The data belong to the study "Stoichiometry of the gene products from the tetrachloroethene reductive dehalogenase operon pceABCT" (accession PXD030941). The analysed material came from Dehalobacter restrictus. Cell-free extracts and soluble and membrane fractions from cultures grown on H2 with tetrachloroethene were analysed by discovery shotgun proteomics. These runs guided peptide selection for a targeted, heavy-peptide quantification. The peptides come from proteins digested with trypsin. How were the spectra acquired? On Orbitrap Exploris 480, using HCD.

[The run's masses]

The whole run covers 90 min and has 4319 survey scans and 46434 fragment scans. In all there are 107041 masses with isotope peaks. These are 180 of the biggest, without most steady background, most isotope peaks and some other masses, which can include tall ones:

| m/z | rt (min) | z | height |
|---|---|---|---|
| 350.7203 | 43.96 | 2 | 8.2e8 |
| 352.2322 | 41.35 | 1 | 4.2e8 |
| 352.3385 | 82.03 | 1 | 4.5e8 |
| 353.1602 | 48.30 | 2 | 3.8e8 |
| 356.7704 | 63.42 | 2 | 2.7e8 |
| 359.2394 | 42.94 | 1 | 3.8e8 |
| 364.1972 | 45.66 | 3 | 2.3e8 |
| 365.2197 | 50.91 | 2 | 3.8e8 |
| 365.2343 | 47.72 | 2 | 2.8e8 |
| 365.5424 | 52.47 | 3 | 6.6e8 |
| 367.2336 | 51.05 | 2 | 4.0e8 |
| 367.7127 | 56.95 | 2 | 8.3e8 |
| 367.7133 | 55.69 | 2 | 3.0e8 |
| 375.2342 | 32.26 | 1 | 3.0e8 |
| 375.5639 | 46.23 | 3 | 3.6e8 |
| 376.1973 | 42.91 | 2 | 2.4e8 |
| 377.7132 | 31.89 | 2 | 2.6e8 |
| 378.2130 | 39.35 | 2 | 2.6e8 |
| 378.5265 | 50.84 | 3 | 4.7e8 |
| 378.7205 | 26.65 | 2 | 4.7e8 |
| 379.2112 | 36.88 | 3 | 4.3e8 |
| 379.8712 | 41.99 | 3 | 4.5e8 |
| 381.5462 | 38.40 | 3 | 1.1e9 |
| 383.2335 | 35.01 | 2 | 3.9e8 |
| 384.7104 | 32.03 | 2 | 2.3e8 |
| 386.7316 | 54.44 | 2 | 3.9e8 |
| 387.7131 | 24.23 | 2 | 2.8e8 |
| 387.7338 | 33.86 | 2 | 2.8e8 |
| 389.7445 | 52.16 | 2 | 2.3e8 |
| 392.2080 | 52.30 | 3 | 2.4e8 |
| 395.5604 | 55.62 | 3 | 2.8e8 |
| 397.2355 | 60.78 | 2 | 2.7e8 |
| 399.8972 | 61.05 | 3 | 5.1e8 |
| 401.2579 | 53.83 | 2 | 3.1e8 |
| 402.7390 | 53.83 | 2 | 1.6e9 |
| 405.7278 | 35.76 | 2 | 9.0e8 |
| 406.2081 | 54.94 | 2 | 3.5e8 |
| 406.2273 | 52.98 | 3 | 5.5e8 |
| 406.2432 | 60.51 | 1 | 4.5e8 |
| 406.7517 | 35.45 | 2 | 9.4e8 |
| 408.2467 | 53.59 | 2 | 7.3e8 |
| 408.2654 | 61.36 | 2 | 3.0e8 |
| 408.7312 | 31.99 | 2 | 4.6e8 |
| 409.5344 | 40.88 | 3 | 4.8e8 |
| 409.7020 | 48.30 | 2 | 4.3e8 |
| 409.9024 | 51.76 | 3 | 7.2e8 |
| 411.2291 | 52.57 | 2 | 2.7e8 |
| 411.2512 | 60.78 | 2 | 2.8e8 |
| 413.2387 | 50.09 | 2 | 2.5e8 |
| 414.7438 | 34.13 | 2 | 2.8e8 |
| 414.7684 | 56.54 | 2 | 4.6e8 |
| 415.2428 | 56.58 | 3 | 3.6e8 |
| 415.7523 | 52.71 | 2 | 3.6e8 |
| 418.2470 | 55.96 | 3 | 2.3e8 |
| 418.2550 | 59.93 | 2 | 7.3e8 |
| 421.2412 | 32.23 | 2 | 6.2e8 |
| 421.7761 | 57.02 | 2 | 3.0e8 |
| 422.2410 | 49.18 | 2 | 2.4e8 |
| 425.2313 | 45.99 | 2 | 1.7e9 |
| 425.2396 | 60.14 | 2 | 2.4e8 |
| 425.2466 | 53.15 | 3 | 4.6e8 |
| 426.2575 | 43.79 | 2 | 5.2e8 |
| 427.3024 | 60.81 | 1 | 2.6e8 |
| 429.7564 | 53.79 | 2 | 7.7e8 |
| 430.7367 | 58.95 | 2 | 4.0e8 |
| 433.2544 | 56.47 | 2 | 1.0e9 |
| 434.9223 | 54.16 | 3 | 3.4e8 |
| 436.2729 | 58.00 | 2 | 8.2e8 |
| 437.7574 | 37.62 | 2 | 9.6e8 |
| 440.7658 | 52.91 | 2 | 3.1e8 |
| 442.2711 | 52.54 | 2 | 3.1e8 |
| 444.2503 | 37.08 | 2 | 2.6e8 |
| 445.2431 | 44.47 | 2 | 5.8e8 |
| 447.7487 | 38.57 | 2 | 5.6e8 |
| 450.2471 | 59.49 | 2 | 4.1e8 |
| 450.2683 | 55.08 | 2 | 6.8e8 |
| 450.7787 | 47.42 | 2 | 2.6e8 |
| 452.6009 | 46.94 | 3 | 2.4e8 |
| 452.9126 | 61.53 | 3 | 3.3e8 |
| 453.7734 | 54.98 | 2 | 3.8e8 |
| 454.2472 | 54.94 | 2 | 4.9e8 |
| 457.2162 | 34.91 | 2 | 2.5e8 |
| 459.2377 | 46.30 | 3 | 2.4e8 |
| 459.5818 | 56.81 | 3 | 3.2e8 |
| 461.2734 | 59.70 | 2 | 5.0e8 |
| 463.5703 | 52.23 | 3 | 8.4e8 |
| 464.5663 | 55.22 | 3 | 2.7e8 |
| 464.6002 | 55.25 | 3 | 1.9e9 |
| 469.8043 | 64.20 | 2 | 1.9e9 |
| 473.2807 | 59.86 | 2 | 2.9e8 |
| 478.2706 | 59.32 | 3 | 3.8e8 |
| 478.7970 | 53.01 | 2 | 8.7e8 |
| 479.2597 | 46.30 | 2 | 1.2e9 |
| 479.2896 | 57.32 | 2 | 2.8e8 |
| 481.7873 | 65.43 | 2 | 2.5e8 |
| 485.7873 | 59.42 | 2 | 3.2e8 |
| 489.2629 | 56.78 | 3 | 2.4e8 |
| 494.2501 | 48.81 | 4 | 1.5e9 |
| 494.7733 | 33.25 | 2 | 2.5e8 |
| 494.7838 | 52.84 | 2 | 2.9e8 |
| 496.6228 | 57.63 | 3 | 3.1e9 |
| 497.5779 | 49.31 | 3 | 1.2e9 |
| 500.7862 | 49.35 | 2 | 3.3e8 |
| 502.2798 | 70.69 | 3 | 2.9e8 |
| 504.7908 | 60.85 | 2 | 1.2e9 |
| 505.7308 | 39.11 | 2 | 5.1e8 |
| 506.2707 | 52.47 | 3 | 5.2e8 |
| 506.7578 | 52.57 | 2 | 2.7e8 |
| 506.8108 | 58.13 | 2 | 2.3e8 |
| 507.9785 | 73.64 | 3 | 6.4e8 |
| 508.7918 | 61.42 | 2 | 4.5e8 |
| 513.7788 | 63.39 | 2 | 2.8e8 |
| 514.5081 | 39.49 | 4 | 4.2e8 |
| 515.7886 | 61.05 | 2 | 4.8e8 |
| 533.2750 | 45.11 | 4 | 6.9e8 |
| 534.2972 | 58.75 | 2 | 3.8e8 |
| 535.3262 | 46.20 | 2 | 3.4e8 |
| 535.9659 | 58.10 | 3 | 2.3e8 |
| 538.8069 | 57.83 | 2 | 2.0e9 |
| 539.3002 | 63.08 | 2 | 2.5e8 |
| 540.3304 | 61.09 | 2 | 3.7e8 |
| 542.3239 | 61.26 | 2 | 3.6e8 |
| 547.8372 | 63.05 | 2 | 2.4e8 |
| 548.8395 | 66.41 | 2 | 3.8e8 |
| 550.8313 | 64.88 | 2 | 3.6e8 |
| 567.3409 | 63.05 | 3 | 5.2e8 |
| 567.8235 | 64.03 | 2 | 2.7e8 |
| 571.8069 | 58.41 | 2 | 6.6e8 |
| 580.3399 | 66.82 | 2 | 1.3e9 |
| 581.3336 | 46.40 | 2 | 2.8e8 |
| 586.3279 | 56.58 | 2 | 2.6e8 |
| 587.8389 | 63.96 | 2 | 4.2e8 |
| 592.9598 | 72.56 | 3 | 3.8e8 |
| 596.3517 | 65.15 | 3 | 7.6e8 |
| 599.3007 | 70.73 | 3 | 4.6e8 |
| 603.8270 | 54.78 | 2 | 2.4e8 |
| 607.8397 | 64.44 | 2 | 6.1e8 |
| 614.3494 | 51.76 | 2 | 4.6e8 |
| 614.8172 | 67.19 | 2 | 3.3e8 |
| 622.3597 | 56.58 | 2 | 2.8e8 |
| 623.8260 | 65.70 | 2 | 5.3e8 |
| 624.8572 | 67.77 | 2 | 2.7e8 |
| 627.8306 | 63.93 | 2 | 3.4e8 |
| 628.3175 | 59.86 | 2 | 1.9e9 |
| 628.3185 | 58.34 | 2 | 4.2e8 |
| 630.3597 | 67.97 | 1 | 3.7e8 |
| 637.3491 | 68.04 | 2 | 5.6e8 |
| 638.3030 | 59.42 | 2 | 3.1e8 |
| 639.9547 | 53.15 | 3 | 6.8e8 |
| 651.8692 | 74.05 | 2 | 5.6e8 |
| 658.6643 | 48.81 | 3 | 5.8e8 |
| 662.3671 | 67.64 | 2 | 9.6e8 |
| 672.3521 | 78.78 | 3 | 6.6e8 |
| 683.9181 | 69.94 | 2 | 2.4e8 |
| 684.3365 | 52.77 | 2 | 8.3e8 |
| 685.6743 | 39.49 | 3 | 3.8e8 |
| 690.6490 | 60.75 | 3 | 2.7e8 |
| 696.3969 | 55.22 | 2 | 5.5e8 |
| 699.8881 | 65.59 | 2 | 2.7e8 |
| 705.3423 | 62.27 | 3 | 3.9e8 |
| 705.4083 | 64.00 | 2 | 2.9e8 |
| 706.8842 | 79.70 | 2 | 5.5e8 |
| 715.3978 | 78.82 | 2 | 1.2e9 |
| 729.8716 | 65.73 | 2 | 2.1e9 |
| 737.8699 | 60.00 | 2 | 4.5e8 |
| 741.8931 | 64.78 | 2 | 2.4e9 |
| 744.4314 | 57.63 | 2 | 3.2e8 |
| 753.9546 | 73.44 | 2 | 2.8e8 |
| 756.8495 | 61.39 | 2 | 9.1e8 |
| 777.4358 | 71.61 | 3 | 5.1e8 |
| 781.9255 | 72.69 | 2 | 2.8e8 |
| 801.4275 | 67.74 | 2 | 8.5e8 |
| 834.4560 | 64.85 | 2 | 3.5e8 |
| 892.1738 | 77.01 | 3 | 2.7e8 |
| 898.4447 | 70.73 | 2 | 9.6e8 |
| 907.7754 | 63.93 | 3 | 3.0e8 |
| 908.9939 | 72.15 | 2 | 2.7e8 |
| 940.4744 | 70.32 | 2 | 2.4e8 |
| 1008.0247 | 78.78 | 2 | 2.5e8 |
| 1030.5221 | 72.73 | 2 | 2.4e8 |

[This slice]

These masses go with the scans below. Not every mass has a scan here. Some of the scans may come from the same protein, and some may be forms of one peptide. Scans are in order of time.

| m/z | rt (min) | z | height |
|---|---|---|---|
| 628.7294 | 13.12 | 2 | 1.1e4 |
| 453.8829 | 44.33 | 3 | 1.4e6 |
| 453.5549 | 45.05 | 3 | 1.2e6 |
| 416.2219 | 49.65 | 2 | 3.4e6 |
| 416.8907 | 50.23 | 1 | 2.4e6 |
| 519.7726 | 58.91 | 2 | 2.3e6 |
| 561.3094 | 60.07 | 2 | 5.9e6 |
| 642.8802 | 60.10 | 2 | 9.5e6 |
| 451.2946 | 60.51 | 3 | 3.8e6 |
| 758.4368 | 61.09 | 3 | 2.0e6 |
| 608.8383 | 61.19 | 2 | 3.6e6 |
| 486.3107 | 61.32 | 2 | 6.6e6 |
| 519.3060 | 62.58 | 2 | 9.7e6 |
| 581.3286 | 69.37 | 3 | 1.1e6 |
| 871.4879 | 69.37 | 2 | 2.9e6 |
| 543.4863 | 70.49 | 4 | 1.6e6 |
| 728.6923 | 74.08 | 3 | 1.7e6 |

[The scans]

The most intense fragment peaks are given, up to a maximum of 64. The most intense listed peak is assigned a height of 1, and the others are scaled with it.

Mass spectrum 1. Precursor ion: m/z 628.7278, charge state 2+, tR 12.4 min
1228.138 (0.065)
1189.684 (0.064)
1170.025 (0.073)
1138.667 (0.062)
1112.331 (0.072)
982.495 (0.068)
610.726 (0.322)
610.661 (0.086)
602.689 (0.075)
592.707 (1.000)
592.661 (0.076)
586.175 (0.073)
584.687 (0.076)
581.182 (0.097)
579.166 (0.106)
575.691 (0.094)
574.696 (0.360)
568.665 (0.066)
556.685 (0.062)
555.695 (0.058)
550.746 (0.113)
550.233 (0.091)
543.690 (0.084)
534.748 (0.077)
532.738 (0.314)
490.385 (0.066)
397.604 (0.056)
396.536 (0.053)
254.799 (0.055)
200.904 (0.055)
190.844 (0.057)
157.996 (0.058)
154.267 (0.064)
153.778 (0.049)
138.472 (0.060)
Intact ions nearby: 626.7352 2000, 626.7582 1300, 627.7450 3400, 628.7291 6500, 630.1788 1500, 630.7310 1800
Matched peaks: -
Interpretation: no reliable match

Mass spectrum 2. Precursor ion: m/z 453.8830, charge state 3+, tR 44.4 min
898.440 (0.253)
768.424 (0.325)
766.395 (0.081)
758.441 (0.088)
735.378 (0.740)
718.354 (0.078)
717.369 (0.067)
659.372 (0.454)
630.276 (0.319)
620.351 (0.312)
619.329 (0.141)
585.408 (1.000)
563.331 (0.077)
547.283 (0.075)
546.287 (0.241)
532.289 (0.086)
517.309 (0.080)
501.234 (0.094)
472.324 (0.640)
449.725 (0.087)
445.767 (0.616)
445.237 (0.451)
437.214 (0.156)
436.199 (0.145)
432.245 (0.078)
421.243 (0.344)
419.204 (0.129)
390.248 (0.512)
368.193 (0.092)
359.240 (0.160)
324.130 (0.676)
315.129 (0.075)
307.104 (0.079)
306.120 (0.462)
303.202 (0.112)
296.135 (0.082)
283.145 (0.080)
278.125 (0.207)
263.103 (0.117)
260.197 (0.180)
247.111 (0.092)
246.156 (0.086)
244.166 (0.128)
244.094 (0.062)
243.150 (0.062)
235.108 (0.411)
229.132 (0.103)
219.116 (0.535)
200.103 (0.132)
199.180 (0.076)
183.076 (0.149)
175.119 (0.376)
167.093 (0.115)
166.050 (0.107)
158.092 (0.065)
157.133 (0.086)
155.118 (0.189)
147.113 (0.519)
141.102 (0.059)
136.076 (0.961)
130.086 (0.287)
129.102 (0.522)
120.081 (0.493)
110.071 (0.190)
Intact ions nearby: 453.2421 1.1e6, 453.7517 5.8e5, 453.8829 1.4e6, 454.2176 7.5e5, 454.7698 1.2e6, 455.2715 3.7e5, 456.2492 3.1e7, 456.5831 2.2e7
Matched peaks: 120.08 -> immonium F; 129.10 -> y1-H2O; 130.09 -> y1-NH3; 136.08 -> immonium Y; 147.11 -> y1; 183.08 -> b2-NH3; 200.10 -> b2; 244.17 -> y2; 315.13 -> b3; 368.19 -> y6^2; 449.73 -> y7^2; 563.33 -> y4; 620.35 -> y5; 718.35 -> y6-NH3; 735.38 -> y6; 898.44 -> y7
Interpretation: AQDFYN(deam)GYRPK [0.99]
From: Methionyl-tRNA formyltransferase (fmt, A0A857DIV6)

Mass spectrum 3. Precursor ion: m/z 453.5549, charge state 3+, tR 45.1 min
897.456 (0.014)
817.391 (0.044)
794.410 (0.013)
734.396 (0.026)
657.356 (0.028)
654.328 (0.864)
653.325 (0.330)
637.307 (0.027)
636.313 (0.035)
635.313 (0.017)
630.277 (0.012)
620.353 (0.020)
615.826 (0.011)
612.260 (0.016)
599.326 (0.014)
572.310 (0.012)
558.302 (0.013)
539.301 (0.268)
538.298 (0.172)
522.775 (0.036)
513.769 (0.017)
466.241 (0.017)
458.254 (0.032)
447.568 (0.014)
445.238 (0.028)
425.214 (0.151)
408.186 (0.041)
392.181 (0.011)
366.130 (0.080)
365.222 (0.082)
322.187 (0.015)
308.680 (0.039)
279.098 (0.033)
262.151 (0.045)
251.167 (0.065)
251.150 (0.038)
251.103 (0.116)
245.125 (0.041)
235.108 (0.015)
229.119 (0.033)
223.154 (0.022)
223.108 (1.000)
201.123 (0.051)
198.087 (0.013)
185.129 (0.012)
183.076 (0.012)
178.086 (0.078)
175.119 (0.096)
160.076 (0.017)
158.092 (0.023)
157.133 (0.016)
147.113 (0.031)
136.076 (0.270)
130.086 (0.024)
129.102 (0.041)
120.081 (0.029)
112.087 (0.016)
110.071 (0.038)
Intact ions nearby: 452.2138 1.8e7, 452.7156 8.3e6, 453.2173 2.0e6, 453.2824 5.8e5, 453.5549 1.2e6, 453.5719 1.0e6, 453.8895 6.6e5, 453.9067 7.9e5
Relative to scan 2, this peptide measures about 0.98 Da lighter. Shared peaks include scan 2's y1 and y5. Shifted by that mass: that scan's y6 to 734.40, y7 to 897.46.
Matched peaks: 112.09 -> immonium R-NH3; 120.08 -> immonium F; 129.10 -> y1-H2O; 130.09 -> y1-NH3; 136.08 -> immonium Y; 147.11 -> y1; 183.08 -> b2-NH3; 522.78 -> y8^2; 620.35 -> y5; 635.31 -> y10-H2O^2; 734.40 -> y6; 897.46 -> y7
Interpretation: AQDFYNGYRPK [0.85]; alternatively other [0.15]
From: Methionyl-tRNA formyltransferase (fmt, A0A857DIV6)

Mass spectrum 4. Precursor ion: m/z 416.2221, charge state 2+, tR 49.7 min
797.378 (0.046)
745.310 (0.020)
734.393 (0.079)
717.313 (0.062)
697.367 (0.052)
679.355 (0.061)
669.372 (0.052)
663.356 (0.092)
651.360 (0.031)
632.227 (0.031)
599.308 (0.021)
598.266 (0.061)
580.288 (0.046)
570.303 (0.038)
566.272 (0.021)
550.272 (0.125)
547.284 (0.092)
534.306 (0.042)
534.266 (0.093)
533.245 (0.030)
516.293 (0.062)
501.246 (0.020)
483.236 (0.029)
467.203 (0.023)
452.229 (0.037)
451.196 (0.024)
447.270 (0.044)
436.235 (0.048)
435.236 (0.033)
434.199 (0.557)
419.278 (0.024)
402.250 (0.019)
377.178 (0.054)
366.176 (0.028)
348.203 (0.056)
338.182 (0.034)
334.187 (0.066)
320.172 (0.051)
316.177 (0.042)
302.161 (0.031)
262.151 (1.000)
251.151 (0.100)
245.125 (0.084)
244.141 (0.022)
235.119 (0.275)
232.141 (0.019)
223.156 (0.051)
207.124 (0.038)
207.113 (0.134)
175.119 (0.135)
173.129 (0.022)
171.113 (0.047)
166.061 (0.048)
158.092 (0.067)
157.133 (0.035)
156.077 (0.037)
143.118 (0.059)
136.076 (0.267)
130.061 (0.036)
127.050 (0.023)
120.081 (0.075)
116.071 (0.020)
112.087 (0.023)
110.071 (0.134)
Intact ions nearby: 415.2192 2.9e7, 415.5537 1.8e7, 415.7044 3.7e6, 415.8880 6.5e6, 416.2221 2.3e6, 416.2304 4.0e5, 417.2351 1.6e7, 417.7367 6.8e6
Matched peaks: -
Interpretation: no confident match
Some peaks fit a peptide that may have been co-isolated: VPHLSYIGDSR, 3+, precursor 415.22. Ions: 175.12 -> y1; 262.15 -> y2; 334.19 -> b3; 377.18 -> y3; 434.20 -> y4; 447.27 -> b4; 534.31 -> b5; 547.28 -> y5; 697.37 -> b6; 797.38 -> y7

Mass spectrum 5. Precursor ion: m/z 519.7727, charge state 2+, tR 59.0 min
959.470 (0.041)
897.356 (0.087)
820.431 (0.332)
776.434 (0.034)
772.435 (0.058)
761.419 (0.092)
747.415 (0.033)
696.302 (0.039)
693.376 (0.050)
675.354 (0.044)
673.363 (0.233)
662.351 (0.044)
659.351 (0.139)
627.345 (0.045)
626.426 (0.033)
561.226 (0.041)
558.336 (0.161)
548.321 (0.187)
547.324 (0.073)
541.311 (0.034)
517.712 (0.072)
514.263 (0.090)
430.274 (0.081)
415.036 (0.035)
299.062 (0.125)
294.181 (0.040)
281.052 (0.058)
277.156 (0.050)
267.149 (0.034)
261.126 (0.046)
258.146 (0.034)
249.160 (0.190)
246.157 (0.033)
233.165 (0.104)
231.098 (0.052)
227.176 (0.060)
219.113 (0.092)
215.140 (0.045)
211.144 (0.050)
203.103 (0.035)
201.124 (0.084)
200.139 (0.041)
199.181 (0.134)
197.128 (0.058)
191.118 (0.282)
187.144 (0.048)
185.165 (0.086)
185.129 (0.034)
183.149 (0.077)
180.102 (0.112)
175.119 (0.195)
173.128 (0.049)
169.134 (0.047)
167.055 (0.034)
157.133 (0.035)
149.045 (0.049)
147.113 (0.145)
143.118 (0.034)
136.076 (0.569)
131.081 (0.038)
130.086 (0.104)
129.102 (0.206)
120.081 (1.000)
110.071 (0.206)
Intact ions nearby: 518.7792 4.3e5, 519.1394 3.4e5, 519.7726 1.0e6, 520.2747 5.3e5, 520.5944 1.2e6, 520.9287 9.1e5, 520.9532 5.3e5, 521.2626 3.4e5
Matched peaks: -
Interpretation: no reliable match

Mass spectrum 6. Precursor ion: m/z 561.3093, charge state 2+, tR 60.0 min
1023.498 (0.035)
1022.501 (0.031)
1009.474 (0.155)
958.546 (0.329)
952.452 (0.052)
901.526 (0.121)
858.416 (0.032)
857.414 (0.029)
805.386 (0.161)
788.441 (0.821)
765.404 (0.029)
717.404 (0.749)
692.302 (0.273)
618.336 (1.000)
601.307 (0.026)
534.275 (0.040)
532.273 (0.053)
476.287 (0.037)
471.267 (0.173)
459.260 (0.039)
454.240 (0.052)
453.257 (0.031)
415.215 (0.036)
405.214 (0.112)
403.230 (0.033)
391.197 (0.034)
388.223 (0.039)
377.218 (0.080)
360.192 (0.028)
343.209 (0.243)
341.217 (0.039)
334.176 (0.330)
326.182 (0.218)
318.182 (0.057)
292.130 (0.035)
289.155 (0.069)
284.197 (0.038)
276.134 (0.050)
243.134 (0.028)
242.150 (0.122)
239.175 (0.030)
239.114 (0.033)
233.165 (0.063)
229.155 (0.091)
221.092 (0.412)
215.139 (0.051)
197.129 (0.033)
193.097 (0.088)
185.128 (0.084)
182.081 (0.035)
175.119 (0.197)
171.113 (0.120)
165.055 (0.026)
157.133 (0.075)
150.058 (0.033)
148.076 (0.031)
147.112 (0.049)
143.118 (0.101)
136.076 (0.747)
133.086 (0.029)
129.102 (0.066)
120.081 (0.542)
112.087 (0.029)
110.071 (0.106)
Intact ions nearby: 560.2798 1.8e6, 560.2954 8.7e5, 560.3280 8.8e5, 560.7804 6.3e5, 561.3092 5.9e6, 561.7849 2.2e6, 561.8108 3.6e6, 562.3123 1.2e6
Matched peaks: 112.09 -> immonium R-NH3; 120.08 -> immonium F; 136.08 -> immonium Y; 157.13 -> internal LA-CO; 175.12 -> y1; 185.13 -> internal LA; 193.10 -> a2; 221.09 -> b2; 242.15 -> internal GLA; 276.13 -> internal FQ; 284.20 -> internal LAV; 326.18 -> y3-NH3; 334.18 -> b3; 341.22 -> internal GLAV; 343.21 -> y3; 377.22 -> a4; 405.21 -> b4; 453.26 -> y4-H2O; 454.24 -> y4-NH3; 471.27 -> y4; 601.31 -> y5-NH3; 618.34 -> y5; 717.40 -> y6; 788.44 -> y7; 901.53 -> y8; 958.55 -> y9
Interpretation: YGLAVFQPAR [0.99]
From: Methionyl-tRNA formyltransferase (fmt, A0A857DIV6)
Likely co-fragmented peptide: LGFLC(cam)EVER, 2+, precursor 561.78. Ions: 171.11 -> b2; 318.18 -> b3; 403.23 -> y3; 532.27 -> y4; 692.30 -> y5; 805.39 -> y6; 952.45 -> y7; 1009.47 -> y8

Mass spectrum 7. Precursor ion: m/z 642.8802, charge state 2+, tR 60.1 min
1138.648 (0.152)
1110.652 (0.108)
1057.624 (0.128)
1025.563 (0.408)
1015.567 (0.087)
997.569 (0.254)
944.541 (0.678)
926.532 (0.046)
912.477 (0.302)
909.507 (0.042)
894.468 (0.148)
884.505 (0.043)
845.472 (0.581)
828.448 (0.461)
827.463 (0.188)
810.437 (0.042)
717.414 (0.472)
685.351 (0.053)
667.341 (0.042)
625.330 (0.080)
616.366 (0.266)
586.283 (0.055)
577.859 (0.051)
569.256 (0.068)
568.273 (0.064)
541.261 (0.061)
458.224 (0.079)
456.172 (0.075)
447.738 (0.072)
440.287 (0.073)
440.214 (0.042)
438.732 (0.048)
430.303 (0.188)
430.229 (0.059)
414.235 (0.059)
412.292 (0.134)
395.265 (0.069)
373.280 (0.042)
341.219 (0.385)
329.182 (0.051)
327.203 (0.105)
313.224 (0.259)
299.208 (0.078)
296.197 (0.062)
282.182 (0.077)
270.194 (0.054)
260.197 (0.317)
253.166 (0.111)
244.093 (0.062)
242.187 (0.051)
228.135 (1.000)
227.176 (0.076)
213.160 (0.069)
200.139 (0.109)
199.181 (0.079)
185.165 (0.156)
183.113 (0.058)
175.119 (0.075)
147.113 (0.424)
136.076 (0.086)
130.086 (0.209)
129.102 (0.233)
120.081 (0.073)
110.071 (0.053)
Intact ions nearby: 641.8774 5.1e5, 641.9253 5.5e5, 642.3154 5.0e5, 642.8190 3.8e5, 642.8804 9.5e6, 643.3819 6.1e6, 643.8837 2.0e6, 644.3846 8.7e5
Matched peaks: 129.10 -> y1-H2O; 130.09 -> y1-NH3; 147.11 -> y1; 185.17 -> internal LV-CO; 199.18 -> internal LL-CO; 200.14 -> a3; 213.16 -> internal LV; 227.18 -> internal LL; 228.14 -> b3; 242.19 -> y2-H2O; 244.09 -> internal GEG; 260.20 -> y2; 313.22 -> a4; 329.18 -> internal VQT; 341.22 -> b4; 373.28 -> y3; 412.29 -> y4-H2O; 414.24 -> y8-H2O^2; 430.30 -> y4; 440.29 -> b5; 616.37 -> y6; 717.41 -> y7; 827.46 -> y8-H2O; 828.45 -> y8-NH3; 845.47 -> y8; 894.47 -> b10-H2O; 912.48 -> b10; 926.53 -> y9-H2O; 944.54 -> y9; 997.57 -> a11; 1025.56 -> b11; 1057.62 -> y10; 1110.65 -> a12; 1138.65 -> b12
Interpretation: GGLLVQTGEGIIK [0.99]
From: Methionyl-tRNA formyltransferase (fmt, A0A857DIV6)

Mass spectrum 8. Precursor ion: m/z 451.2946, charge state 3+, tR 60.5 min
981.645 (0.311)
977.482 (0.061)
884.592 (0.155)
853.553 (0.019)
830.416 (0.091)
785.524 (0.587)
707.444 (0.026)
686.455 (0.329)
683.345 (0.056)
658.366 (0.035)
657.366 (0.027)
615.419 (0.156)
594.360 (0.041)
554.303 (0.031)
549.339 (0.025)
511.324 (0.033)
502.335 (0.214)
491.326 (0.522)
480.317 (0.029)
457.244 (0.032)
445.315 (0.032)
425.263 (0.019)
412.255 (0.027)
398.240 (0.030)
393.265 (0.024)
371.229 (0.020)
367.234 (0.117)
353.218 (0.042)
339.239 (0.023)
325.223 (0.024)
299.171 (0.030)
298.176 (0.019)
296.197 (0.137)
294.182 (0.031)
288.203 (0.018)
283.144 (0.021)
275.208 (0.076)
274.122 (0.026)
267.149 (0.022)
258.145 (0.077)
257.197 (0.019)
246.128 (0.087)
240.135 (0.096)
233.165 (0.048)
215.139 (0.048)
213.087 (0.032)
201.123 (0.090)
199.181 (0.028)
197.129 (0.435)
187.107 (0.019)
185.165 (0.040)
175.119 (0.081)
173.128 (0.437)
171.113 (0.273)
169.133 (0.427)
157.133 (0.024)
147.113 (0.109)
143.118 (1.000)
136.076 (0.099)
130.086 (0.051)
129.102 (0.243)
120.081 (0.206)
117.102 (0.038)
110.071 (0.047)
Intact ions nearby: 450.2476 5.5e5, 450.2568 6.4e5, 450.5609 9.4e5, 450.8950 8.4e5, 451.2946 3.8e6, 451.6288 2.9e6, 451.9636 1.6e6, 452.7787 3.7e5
Matched peaks: 129.10 -> y1-H2O; 130.09 -> y1-NH3; 143.12 -> a2; 147.11 -> y1; 169.13 -> internal PV-CO; 171.11 -> b2; 173.13 -> internal SI-CO; 187.11 -> internal VS; 197.13 -> internal PV; 201.12 -> internal SI; 240.14 -> b3-H2O; 257.20 -> y2-H2O; 258.15 -> b3; 275.21 -> y2; 296.20 -> internal PVV; 298.18 -> internal SIP; 299.17 -> internal AIGG; 353.22 -> b4-H2O; 367.23 -> internal PVVA; 371.23 -> b4; 393.27 -> y8^2; 445.32 -> y4; 480.32 -> internal PVVAI; 491.33 -> y10^2; 502.34 -> y5; 549.34 -> b6-H2O; 615.42 -> y6; 686.46 -> y7; 785.52 -> y8; 884.59 -> y9; 981.65 -> y10
Interpretation: AVSIPVVAIGGIKK [0.99]
From: Thiamine-phosphate synthase (thiE, A0A857DGI5)

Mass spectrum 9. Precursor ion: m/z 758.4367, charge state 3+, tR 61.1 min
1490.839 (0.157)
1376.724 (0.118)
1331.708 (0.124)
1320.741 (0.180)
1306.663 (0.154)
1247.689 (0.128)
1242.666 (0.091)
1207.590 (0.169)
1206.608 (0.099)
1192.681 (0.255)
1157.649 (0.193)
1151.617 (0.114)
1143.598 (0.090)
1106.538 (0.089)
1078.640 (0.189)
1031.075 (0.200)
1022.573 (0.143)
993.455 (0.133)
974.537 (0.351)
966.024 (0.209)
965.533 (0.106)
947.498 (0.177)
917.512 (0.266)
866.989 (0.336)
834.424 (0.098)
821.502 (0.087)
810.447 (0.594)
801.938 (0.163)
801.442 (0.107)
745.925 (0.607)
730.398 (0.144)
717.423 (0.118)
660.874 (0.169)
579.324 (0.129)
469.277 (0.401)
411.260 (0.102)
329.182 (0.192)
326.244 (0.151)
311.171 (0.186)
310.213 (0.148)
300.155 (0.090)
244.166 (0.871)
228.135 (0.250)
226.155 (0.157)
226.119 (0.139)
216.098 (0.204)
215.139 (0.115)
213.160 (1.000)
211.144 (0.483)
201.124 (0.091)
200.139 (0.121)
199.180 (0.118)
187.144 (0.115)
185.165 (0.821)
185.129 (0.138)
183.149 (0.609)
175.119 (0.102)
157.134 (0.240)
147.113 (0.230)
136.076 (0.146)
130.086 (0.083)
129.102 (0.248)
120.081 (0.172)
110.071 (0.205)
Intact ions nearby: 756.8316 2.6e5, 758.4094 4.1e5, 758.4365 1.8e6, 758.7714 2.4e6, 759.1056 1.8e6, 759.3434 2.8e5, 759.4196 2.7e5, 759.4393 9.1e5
Matched peaks: 129.10 -> y1-H2O; 130.09 -> y1-NH3; 147.11 -> y1; 185.17 -> a2; 187.14 -> internal TL-CO; 200.14 -> internal IN-CO; 201.12 -> internal TV; 213.16 -> b2; 215.14 -> internal TL; 216.10 -> internal NT; 226.12 -> internal PQ; 226.16 -> y2-H2O; 228.14 -> internal IN; 244.17 -> y2; 300.16 -> internal LEG; 311.17 -> internal INT-H2O; 326.24 -> b3; 329.18 -> internal INT; 469.28 -> y4; 660.87 -> y12^2; 745.93 -> y14^2; 801.44 -> y15-H2O^2; 801.94 -> y15-NH3^2; 810.45 -> y15^2; 821.50 -> y7; 866.99 -> y16^2; 917.51 -> y17^2; 965.53 -> y18-H2O^2; 966.02 -> y18-NH3^2; 974.54 -> y18^2; 1022.57 -> y19-NH3^2; 1031.08 -> y19^2; 1078.64 -> y10; 1192.68 -> y11; 1320.74 -> y12; 1490.84 -> y14
Interpretation: VLINTLEGLQNGTVRPVPQPK [0.99]
From: Methionyl-tRNA formyltransferase (fmt, A0A857DIV6)

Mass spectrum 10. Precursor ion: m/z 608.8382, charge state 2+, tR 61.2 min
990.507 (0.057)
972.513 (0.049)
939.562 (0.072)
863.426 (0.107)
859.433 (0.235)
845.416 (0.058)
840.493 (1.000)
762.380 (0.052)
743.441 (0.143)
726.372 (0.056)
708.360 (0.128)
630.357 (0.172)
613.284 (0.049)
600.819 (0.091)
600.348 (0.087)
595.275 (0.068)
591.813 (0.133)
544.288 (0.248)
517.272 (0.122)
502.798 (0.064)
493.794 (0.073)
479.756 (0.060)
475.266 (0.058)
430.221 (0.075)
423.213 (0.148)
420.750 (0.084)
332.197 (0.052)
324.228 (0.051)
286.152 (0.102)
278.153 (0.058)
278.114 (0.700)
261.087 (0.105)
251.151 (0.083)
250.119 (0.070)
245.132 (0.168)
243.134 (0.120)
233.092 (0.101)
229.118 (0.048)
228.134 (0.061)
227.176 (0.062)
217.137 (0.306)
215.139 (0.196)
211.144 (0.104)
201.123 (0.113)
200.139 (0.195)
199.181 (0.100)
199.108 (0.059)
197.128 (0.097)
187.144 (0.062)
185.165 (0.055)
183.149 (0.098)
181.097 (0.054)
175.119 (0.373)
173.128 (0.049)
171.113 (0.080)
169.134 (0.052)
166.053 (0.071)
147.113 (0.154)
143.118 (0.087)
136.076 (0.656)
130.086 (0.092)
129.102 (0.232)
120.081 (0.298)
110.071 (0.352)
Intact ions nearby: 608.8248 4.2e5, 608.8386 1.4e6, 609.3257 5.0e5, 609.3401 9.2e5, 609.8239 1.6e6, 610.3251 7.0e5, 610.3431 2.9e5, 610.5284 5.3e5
Matched peaks: 136.08 -> immonium Y; 175.12 -> y1; 250.12 -> a2; 261.09 -> b2-NH3; 278.11 -> b2; 324.23 -> internal PLI; 420.75 -> y7^2; 517.27 -> y4; 630.36 -> y5; 743.44 -> y6; 840.49 -> y7; 939.56 -> y8
Interpretation: YNVPLIINDR [0.99]
From: Thiamine-phosphate synthase (thiE, A0A857DGI5)

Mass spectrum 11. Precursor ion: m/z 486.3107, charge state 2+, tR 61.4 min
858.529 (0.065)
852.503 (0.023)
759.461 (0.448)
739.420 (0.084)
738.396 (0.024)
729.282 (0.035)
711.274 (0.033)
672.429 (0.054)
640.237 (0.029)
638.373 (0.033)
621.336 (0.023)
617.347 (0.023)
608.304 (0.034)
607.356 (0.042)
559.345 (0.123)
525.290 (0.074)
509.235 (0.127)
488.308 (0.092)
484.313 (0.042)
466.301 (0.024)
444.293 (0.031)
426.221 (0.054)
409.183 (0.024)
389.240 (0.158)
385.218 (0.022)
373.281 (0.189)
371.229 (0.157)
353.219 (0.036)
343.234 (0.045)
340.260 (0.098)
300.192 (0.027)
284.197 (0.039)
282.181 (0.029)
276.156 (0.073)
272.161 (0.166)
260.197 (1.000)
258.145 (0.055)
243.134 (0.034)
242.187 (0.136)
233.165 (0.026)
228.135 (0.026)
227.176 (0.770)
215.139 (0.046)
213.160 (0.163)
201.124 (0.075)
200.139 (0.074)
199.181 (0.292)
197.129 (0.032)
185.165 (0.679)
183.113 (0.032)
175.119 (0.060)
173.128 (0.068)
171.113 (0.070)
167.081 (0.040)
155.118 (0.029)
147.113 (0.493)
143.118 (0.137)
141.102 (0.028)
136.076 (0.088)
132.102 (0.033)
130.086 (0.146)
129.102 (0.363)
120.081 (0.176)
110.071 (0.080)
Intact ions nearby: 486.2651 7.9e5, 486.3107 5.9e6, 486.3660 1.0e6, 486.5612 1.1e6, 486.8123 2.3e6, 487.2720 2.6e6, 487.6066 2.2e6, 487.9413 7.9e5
Matched peaks: 129.10 -> y1-H2O; 130.09 -> y1-NH3; 147.11 -> y1; 185.17 -> a2; 213.16 -> b2; 258.15 -> y2-H2O; 272.16 -> internal SLA; 276.16 -> y2; 282.18 -> b3-H2O; 284.20 -> internal LAV; 300.19 -> b3; 371.23 -> y3-H2O; 389.24 -> y3; 466.30 -> b5-H2O; 484.31 -> b5; 488.31 -> y4; 559.35 -> y5; 672.43 -> y6; 759.46 -> y7; 858.53 -> y8
Interpretation: LVSLAVLEK [0.99]
From: Thiamine-phosphate synthase (thiE, A0A857DGI5)
Likely co-fragmented peptide: EHAALVPMYLGVR, 3+, precursor 485.93. Ions: 175.12 -> y1; 409.18 -> b4; 444.29 -> y4; 607.36 -> y5; 621.34 -> b6; 738.40 -> y6

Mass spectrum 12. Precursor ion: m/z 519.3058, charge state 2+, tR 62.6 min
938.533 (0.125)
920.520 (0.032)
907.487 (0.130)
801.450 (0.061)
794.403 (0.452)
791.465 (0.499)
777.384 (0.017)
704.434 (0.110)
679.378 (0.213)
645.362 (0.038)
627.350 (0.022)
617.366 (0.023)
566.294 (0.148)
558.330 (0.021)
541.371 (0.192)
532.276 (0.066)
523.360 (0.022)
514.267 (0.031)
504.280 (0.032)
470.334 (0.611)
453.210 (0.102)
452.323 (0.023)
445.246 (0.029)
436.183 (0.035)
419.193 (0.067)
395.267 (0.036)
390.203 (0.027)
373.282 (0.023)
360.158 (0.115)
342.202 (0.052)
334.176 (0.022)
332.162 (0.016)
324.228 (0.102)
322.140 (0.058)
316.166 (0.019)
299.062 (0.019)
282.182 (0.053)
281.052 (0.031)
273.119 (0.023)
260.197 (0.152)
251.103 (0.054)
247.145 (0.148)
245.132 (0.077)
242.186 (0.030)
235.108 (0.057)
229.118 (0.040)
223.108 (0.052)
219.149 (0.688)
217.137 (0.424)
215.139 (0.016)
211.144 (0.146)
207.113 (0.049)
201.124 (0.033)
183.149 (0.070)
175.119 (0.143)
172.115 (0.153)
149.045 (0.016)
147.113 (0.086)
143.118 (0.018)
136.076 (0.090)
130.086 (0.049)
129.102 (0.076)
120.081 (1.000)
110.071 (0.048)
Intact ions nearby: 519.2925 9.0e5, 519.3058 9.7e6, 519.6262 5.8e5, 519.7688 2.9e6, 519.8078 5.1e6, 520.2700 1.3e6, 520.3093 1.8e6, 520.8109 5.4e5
Matched peaks: 120.08 -> immonium F; 129.10 -> y1-H2O; 130.09 -> y1-NH3; 136.08 -> immonium Y; 147.11 -> y1; 183.15 -> internal PL-CO; 207.11 -> internal FS-CO; 211.14 -> internal PL; 219.15 -> a2; 223.11 -> internal SY-CO; 235.11 -> internal FS; 242.19 -> y2-H2O; 247.15 -> b2; 251.10 -> internal SY; 260.20 -> y2; 282.18 -> internal APL; 316.17 -> b3-H2O; 322.14 -> internal SYA; 324.23 -> internal PLL; 332.16 -> internal YAP; 334.18 -> b3; 373.28 -> y3; 395.27 -> internal APLL; 419.19 -> internal SYAP; 445.25 -> internal YAPL; 452.32 -> y4-H2O; 470.33 -> y4; 541.37 -> y5; 704.43 -> y6; 791.47 -> y7; 920.52 -> y8-H2O; 938.53 -> y8
Interpretation: VFSYAPLLK [0.99]
From: Methionyl-tRNA formyltransferase (fmt, A0A857DIV6)
Likely co-fragmented peptide: MLDLLYDR, 2+, precursor 519.77. Ions: 175.12 -> y1; 245.13 -> b2; 360.16 -> b3; 453.21 -> y3; 566.29 -> y4; 679.38 -> y5; 794.40 -> y6; 907.49 -> y7

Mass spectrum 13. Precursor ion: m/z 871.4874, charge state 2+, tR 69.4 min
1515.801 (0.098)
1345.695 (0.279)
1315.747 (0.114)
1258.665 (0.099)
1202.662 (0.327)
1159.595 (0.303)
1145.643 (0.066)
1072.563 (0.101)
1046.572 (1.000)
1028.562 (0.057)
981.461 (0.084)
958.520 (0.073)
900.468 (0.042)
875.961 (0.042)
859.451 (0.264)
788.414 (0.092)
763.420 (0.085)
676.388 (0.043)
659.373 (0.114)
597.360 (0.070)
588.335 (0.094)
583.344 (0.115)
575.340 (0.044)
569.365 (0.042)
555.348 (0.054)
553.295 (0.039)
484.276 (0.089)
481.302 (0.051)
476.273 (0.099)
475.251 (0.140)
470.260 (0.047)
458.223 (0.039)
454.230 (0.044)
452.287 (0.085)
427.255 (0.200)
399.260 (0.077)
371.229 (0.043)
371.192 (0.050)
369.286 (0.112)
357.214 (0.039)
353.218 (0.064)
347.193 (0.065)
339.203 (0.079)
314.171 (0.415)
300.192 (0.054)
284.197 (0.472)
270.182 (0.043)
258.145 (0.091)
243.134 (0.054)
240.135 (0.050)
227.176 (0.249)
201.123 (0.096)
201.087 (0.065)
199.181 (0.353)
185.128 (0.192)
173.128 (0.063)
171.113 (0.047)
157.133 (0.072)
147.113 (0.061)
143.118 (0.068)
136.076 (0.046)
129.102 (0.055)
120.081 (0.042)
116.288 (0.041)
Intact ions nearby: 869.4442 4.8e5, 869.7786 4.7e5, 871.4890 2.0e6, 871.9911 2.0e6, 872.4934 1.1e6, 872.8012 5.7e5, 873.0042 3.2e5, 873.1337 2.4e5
Matched peaks: 129.10 -> y1-H2O; 147.11 -> y1; 199.18 -> a2; 227.18 -> b2; 258.15 -> y2-H2O; 284.20 -> b3; 300.19 -> internal ISV; 347.19 -> y3; 357.21 -> internal GISV; 371.19 -> internal VAEA; 371.23 -> internal IGIS; 458.22 -> y4-NH3; 475.25 -> y4; 588.34 -> y5; 659.37 -> y6; 788.41 -> y7; 859.45 -> y8; 958.52 -> y9; 1072.56 -> y10; 1159.60 -> y11; 1258.67 -> y12; 1345.70 -> y13; 1515.80 -> y15
Interpretation: IIGISVSNVAEAIQAEK [0.99]
From: Thiamine-phosphate synthase (thiE, A0A857DGI5)
Likely co-fragmented peptide: LAELLGVPSVSTVSELK, 2+, precursor 871.50. Ions: 185.13 -> b2; 314.17 -> b3; 427.26 -> b4; 476.27 -> y4; 575.34 -> y5; 597.36 -> b6; 676.39 -> y6; 763.42 -> y7; 1046.57 -> y10; 1145.64 -> y11; 1202.66 -> y12; 1315.75 -> y13

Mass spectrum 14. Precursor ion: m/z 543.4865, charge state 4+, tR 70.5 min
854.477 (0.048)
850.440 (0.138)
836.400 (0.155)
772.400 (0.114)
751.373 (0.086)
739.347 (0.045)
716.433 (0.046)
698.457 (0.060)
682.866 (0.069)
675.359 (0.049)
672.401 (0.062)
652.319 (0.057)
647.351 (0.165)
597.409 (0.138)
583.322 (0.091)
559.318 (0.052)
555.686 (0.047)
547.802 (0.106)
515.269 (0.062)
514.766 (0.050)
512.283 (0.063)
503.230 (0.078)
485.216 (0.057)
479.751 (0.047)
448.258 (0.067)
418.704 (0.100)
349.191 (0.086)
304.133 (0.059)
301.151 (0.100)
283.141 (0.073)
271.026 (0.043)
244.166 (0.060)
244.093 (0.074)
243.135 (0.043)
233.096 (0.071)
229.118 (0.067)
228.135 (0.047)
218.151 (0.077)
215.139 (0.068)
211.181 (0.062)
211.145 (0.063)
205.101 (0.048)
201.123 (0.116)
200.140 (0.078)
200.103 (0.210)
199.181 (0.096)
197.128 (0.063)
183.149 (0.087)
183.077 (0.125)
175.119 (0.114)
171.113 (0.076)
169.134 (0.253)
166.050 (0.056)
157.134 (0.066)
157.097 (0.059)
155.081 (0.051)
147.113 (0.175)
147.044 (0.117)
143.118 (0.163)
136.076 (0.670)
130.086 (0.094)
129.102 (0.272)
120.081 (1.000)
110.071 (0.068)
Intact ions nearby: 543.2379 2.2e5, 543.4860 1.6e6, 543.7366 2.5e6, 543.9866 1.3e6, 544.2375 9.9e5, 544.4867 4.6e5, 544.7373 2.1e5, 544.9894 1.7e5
Matched peaks: -
Interpretation: unassigned

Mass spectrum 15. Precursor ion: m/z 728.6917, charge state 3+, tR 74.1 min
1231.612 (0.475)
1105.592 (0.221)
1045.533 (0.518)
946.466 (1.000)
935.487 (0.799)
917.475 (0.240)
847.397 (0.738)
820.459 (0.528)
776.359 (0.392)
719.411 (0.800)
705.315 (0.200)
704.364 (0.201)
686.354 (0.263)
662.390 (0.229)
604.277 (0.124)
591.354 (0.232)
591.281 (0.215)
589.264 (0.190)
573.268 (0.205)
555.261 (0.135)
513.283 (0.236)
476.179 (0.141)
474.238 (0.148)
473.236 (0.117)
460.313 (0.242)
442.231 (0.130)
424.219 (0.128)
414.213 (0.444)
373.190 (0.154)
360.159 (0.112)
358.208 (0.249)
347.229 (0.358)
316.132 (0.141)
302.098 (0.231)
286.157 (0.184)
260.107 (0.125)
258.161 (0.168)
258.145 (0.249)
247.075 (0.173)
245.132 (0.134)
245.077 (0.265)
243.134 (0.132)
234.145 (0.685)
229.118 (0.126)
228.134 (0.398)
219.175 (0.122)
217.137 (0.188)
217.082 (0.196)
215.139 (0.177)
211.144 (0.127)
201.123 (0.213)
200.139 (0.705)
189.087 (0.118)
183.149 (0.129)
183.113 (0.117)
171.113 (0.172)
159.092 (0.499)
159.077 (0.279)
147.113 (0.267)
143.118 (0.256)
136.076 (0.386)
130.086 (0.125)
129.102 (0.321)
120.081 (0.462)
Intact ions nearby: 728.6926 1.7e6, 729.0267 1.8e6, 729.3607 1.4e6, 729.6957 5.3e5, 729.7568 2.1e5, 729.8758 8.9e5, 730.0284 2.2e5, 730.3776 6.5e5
Matched peaks: 129.10 -> y1-H2O; 130.09 -> y1-NH3; 147.11 -> y1; 159.08 -> b2; 234.15 -> y2; 258.15 -> b3; 260.11 -> internal GAM; 302.10 -> internal DEG; 347.23 -> y3; 360.16 -> internal LMD; 373.19 -> internal GAML; 442.23 -> b5-H2O; 460.31 -> y4; 573.27 -> b6-H2O; 591.28 -> b6; 591.35 -> y5; 662.39 -> y6; 686.35 -> b7-H2O; 704.36 -> b7; 719.41 -> y7; 820.46 -> y8; 917.48 -> y9-H2O; 935.49 -> y9; 1105.59 -> y11
Interpretation: TGVTTMLMDEGLDTGAMLISK [0.99]
From: Methionyl-tRNA formyltransferase (fmt, A0A857DIV6)

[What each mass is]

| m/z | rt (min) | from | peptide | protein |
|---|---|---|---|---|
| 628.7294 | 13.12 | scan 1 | unknown | - |
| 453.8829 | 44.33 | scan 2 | AQDFYN(deam)GYRPK | fmt |
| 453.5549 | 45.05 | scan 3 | AQDFYNGYRPK | fmt |
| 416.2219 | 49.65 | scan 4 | unknown | - |
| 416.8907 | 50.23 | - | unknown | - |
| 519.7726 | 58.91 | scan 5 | unknown | - |
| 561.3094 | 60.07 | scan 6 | YGLAVFQPAR | fmt |
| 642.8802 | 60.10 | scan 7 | GGLLVQTGEGIIK | fmt |
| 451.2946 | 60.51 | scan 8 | AVSIPVVAIGGIKK | thiE |
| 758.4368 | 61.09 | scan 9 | VLINTLEGLQNGTVRPVPQPK | fmt |
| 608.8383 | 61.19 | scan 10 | YNVPLIINDR | thiE |
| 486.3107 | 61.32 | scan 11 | LVSLAVLEK | thiE |
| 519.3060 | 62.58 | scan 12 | VFSYAPLLK | fmt |
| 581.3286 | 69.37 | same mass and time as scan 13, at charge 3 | IIGISVSNVAEAIQAEK | thiE |
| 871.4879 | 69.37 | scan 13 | IIGISVSNVAEAIQAEK | thiE |
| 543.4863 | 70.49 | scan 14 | unknown | - |
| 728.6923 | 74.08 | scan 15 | TGVTTMLMDEGLDTGAMLISK | fmt |

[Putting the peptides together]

- Scans 2, 3, 6, 7, 9, 12 and 15: 6 peptides of Methionyl-tRNA formyltransferase (fmt, A0A857DIV6). These scans cover residues 55-64, 131-151, 175-204, 273-285 and 299-309 of its 315 residues.
- Scans 8, 10, 11 and 13: 4 peptides of Thiamine-phosphate synthase (thiE, A0A857DGI5). These scans cover residues 65-74, 107-123, 145-153 and 157-170 of its 222 residues.